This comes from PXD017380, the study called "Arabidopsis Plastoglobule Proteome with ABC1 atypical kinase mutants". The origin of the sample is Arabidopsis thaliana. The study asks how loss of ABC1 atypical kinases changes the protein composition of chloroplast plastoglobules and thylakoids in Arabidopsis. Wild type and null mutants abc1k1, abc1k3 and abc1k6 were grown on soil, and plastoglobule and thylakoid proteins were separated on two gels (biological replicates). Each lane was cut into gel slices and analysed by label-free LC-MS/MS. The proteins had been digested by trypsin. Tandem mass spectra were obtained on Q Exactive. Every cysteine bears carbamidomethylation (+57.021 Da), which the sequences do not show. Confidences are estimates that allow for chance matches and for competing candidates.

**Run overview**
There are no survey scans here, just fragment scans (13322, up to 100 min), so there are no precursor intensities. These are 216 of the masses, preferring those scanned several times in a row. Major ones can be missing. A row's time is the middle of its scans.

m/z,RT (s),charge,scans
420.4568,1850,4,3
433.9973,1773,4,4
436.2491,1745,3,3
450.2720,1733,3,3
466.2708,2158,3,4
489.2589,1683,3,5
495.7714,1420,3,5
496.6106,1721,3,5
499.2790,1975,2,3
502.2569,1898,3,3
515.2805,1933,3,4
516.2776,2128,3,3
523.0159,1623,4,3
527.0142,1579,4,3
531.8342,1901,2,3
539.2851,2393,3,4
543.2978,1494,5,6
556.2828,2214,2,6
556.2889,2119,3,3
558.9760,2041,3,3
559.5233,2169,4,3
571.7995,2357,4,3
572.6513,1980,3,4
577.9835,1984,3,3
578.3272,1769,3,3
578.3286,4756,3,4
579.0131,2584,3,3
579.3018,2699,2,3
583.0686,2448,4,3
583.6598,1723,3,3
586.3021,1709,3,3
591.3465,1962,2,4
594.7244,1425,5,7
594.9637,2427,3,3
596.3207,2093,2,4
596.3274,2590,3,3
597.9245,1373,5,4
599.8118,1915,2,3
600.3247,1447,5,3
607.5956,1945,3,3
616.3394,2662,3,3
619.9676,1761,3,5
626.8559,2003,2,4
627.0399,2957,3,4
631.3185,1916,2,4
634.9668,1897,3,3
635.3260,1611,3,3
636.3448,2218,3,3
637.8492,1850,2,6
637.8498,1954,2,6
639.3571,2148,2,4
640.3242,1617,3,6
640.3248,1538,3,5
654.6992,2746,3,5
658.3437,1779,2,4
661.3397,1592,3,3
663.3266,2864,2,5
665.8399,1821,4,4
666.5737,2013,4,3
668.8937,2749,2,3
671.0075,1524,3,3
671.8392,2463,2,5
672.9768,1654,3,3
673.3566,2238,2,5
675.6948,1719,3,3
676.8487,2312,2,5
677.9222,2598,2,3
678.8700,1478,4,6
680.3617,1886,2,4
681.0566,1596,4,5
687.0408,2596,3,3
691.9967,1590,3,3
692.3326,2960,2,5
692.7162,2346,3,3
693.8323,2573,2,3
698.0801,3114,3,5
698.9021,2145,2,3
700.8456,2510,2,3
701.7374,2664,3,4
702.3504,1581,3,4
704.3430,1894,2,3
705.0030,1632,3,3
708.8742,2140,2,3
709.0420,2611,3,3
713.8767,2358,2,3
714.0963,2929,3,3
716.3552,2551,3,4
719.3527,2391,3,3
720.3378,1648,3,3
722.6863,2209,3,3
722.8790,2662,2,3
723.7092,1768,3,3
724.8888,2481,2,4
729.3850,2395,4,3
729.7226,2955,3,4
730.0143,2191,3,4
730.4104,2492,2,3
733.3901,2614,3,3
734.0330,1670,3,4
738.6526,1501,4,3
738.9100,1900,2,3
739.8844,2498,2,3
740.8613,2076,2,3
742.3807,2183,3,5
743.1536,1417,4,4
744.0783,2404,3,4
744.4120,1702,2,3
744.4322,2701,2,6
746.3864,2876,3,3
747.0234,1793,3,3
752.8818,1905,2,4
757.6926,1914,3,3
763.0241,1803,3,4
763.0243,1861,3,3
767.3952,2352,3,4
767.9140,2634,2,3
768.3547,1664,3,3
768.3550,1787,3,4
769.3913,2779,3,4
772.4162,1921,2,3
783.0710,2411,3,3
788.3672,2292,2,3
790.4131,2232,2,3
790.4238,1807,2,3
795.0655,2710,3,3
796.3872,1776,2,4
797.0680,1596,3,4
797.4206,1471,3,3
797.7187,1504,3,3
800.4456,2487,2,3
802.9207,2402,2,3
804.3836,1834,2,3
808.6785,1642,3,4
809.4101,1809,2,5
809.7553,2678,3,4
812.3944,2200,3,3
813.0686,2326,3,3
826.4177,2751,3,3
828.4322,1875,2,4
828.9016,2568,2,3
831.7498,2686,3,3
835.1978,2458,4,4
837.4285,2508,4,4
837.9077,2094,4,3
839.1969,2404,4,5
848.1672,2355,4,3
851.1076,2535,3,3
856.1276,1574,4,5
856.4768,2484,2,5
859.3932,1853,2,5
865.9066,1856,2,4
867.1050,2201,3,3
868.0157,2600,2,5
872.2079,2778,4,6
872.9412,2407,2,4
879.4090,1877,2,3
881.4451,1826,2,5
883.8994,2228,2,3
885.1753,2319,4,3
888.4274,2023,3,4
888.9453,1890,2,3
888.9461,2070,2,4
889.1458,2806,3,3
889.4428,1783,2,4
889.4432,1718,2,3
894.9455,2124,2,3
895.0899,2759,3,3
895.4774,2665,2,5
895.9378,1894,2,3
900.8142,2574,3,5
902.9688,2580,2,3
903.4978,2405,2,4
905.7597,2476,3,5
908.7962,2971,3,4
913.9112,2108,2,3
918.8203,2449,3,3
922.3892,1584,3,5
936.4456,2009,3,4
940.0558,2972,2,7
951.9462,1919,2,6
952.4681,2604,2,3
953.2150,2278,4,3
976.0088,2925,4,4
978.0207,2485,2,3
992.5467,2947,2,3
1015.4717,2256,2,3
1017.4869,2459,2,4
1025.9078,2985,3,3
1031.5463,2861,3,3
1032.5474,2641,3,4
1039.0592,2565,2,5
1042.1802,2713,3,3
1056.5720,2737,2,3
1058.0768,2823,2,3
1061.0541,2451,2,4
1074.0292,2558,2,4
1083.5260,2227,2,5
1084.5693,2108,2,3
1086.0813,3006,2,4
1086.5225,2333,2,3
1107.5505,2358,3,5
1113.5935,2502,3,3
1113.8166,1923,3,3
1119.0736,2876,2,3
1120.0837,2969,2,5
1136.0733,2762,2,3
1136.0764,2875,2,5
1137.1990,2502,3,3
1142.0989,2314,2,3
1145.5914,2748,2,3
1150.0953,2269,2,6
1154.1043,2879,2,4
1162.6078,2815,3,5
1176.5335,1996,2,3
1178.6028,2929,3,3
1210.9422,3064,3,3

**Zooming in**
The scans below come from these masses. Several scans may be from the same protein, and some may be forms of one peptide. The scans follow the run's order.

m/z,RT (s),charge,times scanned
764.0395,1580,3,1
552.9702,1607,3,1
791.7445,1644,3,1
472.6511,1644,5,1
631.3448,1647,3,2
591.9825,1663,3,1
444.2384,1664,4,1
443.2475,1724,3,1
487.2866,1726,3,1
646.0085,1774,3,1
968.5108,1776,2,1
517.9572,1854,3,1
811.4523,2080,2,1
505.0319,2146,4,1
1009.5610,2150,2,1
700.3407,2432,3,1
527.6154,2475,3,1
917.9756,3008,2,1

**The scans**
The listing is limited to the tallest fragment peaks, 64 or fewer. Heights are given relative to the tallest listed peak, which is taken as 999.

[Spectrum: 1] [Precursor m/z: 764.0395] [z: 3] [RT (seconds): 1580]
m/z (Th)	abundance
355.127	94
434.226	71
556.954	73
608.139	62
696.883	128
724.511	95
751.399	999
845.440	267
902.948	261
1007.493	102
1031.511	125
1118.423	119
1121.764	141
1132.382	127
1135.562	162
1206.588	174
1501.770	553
Ions assigned:
434.226	y4
751.399	y14(2+)
845.440	y16(2+)
902.948	y17(2+)
1031.511	y19(2+)
1135.562	y10
1206.588	y11
1501.770	y14
Suggested sequence: VEEQDSTPVVAEDKETVASEK, very likely

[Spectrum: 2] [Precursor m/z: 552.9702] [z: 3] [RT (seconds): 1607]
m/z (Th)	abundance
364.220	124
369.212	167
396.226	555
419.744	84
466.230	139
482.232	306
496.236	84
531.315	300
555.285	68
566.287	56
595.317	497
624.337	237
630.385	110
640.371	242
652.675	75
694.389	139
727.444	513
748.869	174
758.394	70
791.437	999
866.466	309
Ions assigned:
369.212	b7(2+)
396.226	y7(2+)
482.232	y4
531.315	y5-CH4SO
595.317	y5
630.385	y6-CH4SO
640.371	b6
694.389	y6
727.444	y7-CH4SO
791.437	y7
866.466	b8
Suggested sequence: LEKPATPEPVISTM(ox)K, very likely

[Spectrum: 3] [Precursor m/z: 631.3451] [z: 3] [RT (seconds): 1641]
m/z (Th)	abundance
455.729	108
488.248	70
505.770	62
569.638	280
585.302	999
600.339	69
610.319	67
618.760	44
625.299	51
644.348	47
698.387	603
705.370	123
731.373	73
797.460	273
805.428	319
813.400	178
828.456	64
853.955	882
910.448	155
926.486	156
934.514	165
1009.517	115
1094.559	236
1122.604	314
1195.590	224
Ions assigned:
488.248	y4
569.638	y15(3+)
585.302	y5
698.387	y6
705.370	y12(2+)
797.460	y7
805.428	y14(2+)
853.955	y15(2+)
934.514	y8
1094.559	y9
1195.590	y10
Suggested sequence: GKPVTTLTCHVLPPESR, near certain

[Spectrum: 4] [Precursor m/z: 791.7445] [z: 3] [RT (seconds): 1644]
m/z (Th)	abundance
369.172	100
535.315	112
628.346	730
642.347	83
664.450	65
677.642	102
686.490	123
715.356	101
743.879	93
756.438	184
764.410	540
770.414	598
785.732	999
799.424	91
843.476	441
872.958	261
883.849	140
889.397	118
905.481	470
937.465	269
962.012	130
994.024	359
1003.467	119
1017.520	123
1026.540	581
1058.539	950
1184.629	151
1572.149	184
Ions assigned:
369.172	b3-H2O
535.315	y9(2+)
628.346	y5
756.438	y6
770.414	parent-CH4SO(3+)
785.732	parent-H2O(3+)
799.424	y13(2+)
843.476	y7
872.958	y14(2+)
905.481	y15-CH4SO(2+)
937.465	y15(2+)
994.024	y16(2+)
1026.540	y17-CH4SO(2+)
1058.539	y17(2+)
Suggested sequence: EKEIEM(ox)QREDLLSKPENIR, near certain

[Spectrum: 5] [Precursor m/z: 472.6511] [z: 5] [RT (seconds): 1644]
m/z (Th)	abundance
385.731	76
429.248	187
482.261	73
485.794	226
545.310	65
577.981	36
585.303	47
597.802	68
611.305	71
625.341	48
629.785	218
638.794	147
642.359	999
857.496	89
Ions assigned:
385.731	y6(2+)
429.248	y7(2+)
482.261	b4-H2O
485.794	y8(2+)
545.310	y4
611.305	b5-H2O
625.341	y5-NH3
629.785	b10-H2O(2+)
638.794	b10(2+)
642.359	y5
857.496	y7
Suggested sequence: EKEIEM(ox)QKEDLLSKPEQIR, very likely

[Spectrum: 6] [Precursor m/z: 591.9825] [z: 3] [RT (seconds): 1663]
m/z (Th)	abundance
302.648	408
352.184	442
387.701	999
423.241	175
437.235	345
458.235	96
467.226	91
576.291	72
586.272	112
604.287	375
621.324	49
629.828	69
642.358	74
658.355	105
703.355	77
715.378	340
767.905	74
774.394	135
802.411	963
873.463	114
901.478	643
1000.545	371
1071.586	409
Ions assigned:
302.648	b5(2+)
352.184	b6(2+)
387.701	b7(2+)
437.235	b8(2+)
458.235	y4
467.226	b4
576.291	a5
586.272	b5-H2O
604.287	b5
658.355	y6
703.355	b6
715.378	y7
774.394	b7
802.411	y8
873.463	b8
901.478	y9
1000.545	y10
1071.586	y11
Suggested sequence: HELSHVAVVSGSIDAPR, near certain

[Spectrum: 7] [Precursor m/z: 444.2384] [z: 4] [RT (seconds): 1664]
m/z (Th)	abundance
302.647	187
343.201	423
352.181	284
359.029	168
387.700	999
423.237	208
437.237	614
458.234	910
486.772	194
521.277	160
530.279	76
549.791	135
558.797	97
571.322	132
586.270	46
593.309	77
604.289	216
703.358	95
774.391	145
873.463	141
The same neutral mass as scan 6, at another charge and at about the same time. Shared peaks include that scan's b5(2+), b6, b6(2+), b7, b7(2+), b8, b8(2+) and y4.
Ions assigned:
302.647	b5(2+)
343.201	internal-VVSG
352.181	b6(2+)
387.700	b7(2+)
437.237	b8(2+)
458.234	y4
486.772	b9(2+)
521.277	b10-H2O(2+)
530.279	b10(2+)
549.791	b11-H2O(2+)
558.797	b11(2+)
571.322	y5
586.270	b5-H2O
593.309	b12-H2O(2+)
604.289	b5
703.358	b6
774.391	b7
873.463	b8
Suggested sequence: HELSHVAVVSGSIDAPR, near certain

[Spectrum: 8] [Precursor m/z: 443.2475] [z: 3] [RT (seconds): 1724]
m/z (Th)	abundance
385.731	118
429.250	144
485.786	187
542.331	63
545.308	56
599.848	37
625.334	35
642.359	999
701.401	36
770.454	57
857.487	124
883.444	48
Compared with scan 5, this peptide measures about 1031.50 Da lighter. Recurring here: that scan's y4, y5, y6(2+), y7, y7(2+) and y8(2+).
Ions assigned:
385.731	y6(2+)
429.250	y7(2+)
485.786	y8(2+)
542.331	y9(2+)
545.308	y4
599.848	y10(2+)
625.334	y5-NH3
642.359	y5
770.454	y6
857.487	y7
Suggested sequence: EDLLSKPEQIR, near certain

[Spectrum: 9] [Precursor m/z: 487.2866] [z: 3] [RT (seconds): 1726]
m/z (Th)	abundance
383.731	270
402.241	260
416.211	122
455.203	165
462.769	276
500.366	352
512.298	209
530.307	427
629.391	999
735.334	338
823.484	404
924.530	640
Ions assigned:
383.731	y6(2+)
462.769	y8(2+)
512.298	y9(2+)
629.391	y5
823.484	y7
924.530	y8
Suggested sequence: HVSLVTGHEIVIR, very likely

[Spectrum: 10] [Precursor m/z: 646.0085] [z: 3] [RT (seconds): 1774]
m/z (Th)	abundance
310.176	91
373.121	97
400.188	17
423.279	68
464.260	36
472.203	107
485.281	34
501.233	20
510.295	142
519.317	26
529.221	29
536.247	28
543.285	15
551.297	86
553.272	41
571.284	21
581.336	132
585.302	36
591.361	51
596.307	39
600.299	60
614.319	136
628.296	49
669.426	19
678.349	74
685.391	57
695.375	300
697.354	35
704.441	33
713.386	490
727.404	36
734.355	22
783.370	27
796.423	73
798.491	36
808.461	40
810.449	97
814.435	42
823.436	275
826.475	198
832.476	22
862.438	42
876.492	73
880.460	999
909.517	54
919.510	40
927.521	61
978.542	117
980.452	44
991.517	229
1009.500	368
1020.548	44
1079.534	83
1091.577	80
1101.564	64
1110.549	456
Ions assigned:
310.176	y2
464.260	b8(2+)
472.203	internal-NEEV
485.281	b4
501.233	internal-KNEE
510.295	y4
581.336	y5
596.307	b5-H2O
614.319	b5
678.349	b13(2+)
685.391	a6
695.375	y6
713.386	b6
808.461	b7-H2O
823.436	y8
826.475	b7
862.438	y9-H2O
880.460	y9
909.517	b8-H2O
927.521	b8
1009.500	y10
1110.549	y11
Suggested sequence: LKNEEVITEGGANASLYK, near certain

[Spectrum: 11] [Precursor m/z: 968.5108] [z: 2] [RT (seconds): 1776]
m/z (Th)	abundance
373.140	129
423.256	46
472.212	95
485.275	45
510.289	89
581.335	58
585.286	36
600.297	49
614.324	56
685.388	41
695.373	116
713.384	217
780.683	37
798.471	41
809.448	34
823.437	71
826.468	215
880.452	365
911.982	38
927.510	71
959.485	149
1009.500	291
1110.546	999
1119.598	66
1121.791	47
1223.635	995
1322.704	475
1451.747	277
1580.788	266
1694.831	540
Same neutral mass as scan 10, in a different charge state and at about the same time. Shared peaks include scan 10's b8, y4, y5, y6, y8, y9, y10 and y11.
Ions assigned:
373.140	internal-NEE
423.256	y3
485.275	b4
510.289	y4
581.335	y5
614.324	b5
685.388	a6
695.373	y6
713.384	b6
798.471	a7
809.448	b7-NH3
823.437	y8
826.468	b7
880.452	y9
927.510	b8
1009.500	y10
1110.546	y11
1223.635	y12
1322.704	y13
1451.747	y14
1580.788	y15
1694.831	y16
Suggested sequence: LKNEEVITEGGANASLYK, near certain

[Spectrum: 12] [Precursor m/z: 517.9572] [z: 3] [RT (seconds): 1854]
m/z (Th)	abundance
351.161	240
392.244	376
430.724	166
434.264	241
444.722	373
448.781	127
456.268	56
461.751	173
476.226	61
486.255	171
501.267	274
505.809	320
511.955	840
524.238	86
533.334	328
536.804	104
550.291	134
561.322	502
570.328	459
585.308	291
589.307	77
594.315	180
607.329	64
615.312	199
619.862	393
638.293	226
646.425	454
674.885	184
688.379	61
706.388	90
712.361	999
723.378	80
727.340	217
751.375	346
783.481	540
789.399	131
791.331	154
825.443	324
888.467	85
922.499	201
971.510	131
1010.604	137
Ions assigned:
392.244	y7(2+)
434.264	y4
444.722	b8-H2O(2+)
448.781	y8(2+)
456.268	y12(3+)
501.267	b9-H2O(2+)
505.809	y9(2+)
511.955	parent-H2O(3+)
533.334	y5
561.322	y10-H2O(2+)
570.328	y10(2+)
594.315	b11-H2O(2+)
619.862	y11(2+)
638.293	b6-H2O
646.425	y6
674.885	y12-H2O(2+)
751.375	b7-H2O
783.481	y7
1010.604	y9
Suggested sequence: QGQVENLHLVSLSK, near certain

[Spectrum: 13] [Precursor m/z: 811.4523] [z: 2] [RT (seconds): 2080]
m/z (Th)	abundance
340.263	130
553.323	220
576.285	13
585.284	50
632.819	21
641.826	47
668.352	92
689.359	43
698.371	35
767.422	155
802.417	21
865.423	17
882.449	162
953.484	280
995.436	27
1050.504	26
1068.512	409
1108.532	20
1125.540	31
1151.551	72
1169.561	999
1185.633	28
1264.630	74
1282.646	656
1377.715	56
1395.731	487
Ions assigned:
340.263	b3
553.323	y5
585.284	y11(2+)
632.819	y12-H2O(2+)
641.826	y12(2+)
668.352	y6
689.359	y13-H2O(2+)
698.371	y13(2+)
767.422	y7
865.423	y8-NH3
882.449	y8
953.484	y9
1050.504	y10-H2O
1068.512	y10
1151.551	y11-H2O
1169.561	y11
1264.630	y12-H2O
1282.646	y12
1377.715	y13-H2O
1395.731	y13
Suggested sequence: IIILTDADVDGAHIR, near certain

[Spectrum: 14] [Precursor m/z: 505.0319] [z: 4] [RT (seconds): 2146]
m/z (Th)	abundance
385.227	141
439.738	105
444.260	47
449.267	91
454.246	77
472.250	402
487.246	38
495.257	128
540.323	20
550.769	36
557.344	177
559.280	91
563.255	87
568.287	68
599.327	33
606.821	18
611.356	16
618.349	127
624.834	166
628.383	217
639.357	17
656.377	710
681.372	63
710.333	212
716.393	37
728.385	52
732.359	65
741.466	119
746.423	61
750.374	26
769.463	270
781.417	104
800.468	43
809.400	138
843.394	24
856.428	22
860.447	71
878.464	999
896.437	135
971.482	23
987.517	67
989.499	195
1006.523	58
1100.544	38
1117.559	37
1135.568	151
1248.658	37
Ions assigned:
385.227	b3
439.738	y7(2+)
444.260	a4
454.246	b4-H2O
472.250	b4
487.246	y4-H2O
495.257	y8-NH3(2+)
559.280	y9-H2O(2+)
568.287	y9(2+)
618.349	y5
624.834	y10(2+)
628.383	a6
639.357	b6-NH3
656.377	b6
681.372	y11(2+)
732.359	internal-PYIKDD
741.466	a7
769.463	b7
781.417	y6
860.447	y7-H2O
878.464	y7
989.499	y8-NH3
1006.523	y8
1117.559	y9-H2O
1135.568	y9
1248.658	y10
Suggested sequence: RLDSLALLEQPYIKDDK, near certain

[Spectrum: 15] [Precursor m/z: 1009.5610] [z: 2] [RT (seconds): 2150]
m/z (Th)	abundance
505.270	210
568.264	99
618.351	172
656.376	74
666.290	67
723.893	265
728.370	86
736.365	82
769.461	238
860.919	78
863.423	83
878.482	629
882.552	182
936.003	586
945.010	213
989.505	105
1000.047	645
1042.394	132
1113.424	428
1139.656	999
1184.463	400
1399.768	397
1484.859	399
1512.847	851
Ions assigned:
505.270	y4
618.351	y5
656.376	b6
769.461	b7
878.482	b15(2+)
882.552	b8
936.003	b16(2+)
989.505	y8-NH3
1000.047	parent-H2O(2+)
1139.656	b10
1399.768	b12
1484.859	a13
1512.847	b13
Suggested sequence: RLDSLALLEQPYIKDDK with an M+1 precursor, near certain

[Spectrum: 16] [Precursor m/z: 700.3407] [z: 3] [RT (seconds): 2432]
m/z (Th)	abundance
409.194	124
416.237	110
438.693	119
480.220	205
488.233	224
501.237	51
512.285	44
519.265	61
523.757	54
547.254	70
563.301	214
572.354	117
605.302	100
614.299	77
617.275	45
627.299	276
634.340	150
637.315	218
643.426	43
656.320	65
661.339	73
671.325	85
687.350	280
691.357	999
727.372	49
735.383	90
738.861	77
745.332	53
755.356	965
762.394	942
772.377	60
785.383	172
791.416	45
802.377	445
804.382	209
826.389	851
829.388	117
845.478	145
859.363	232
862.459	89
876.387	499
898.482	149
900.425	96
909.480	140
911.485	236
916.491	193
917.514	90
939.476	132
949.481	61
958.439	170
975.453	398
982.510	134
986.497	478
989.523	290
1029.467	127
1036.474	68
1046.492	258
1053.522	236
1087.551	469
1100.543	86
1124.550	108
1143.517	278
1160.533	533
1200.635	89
Ions assigned:
409.194	y3
480.220	y4
547.254	b5
627.299	y5
691.357	y7-CH4SO
755.356	y7
762.394	y8-CH4SO
826.389	y8
859.363	b8-NH3
876.387	b8
939.476	y9
958.439	b9-NH3
975.453	b9
989.523	y10-CH4SO
1029.467	b10-NH3
1036.474	y10-NH3
1046.492	b10
1053.522	y10
1124.550	y11
1143.517	b11-NH3
1160.533	b11
Suggested sequence: VGEFNSQNVANIAGAFASM(ox)R, near certain

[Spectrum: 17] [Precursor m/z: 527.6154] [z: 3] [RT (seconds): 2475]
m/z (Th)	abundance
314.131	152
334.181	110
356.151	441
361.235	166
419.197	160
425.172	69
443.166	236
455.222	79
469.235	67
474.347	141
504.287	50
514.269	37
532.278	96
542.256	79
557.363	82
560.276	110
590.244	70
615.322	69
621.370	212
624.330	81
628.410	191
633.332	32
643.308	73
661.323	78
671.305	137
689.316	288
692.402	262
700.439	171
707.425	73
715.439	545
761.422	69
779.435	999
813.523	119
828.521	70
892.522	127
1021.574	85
Ions assigned:
334.181	b3
419.197	internal-ISAM(ox)
469.235	internal-PEEI
532.278	a5
542.256	b5-H2O
560.276	b5
615.322	y11-H2O(2+)
621.370	y5
624.330	y11(2+)
628.410	y6-CH4SO
661.323	a6
671.305	b6-H2O
689.316	b6
692.402	y6
715.439	y7-CH4SO
761.422	y7-H2O
779.435	y7
828.521	y8-CH4SO
892.522	y8
1021.574	y9
Suggested sequence: VFSPEEISAM(ox)ILTK, very likely

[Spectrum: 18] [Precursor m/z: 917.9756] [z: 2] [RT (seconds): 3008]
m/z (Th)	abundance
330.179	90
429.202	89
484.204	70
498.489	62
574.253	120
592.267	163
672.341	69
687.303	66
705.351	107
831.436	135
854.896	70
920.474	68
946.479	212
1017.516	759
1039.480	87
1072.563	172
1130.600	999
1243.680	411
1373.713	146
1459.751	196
Ions assigned:
429.202	internal-LADE
574.253	b5-H2O
592.267	b5
705.351	b6
831.436	y7
946.479	y8
1017.516	y9
1130.600	y10
1243.680	y11
1459.751	y13
Suggested sequence: LDFSEILADEIEAELK, very likely

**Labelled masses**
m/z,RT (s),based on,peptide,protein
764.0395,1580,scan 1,VEEQDSTPVVAEDKETVASEK,PETs
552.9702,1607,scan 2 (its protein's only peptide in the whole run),LEKPATPEPVISTM(ox)K,PDIL1-3 (rests on one peptide)
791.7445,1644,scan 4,EKEIEM(ox)QREDLLSKPENIR,PETs
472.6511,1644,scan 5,EKEIEM(ox)QKEDLLSKPEQIR,PETs
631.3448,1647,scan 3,GKPVTTLTCHVLPPESR,GYRBC
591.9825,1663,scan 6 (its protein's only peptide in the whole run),HELSHVAVVSGSIDAPR,CLC-E (rests on one peptide)
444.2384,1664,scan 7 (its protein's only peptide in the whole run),HELSHVAVVSGSIDAPR,CLC-E (rests on one peptide)
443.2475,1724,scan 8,EDLLSKPEQIR,PETs
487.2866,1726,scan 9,HVSLVTGHEIVIR,PCMP-H90
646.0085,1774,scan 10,LKNEEVITEGGANASLYK,F15H11.2
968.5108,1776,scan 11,LKNEEVITEGGANASLYK,F15H11.2
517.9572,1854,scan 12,QGQVENLHLVSLSK,PCMP-H90
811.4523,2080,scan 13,IIILTDADVDGAHIR,GYRBC (or a close relative)
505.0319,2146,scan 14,RLDSLALLEQPYIKDDK,PETs
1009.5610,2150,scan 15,RLDSLALLEQPYIKDDK with an M+1 precursor,PETs
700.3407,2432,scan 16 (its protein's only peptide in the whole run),VGEFNSQNVANIAGAFASM(ox)R,RAP (rests on one peptide)
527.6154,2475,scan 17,VFSPEEISAM(ox)ILTK,BIP1 (or a close relative)
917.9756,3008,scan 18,LDFSEILADEIEAELK,NOP5-1

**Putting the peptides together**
- Scans 1, 4, 5, 8, 14 and 15: 5 peptides of Polyprotein of EF-Ts, chloroplastic (PETs, Q9SZD6). These scans cover residues 83-103, 638-656, 667-683 and 876-894 of its 953 residues.
- Scans 3 and 13: 2 peptides of DNA gyrase subunit B, chloroplastic (GYRBC, Q9SS38). These scans cover residues 233-249 and 586-600 of its 730 residues. 1 of the peptides could also come from a close relative.
- Scans 9 and 12: 2 peptides of Pentatricopeptide repeat-containing protein At5g13270, chloroplastic (PCMP-H90, Q9LYU9). These scans cover residues 47-60 and 721-733 of its 752 residues.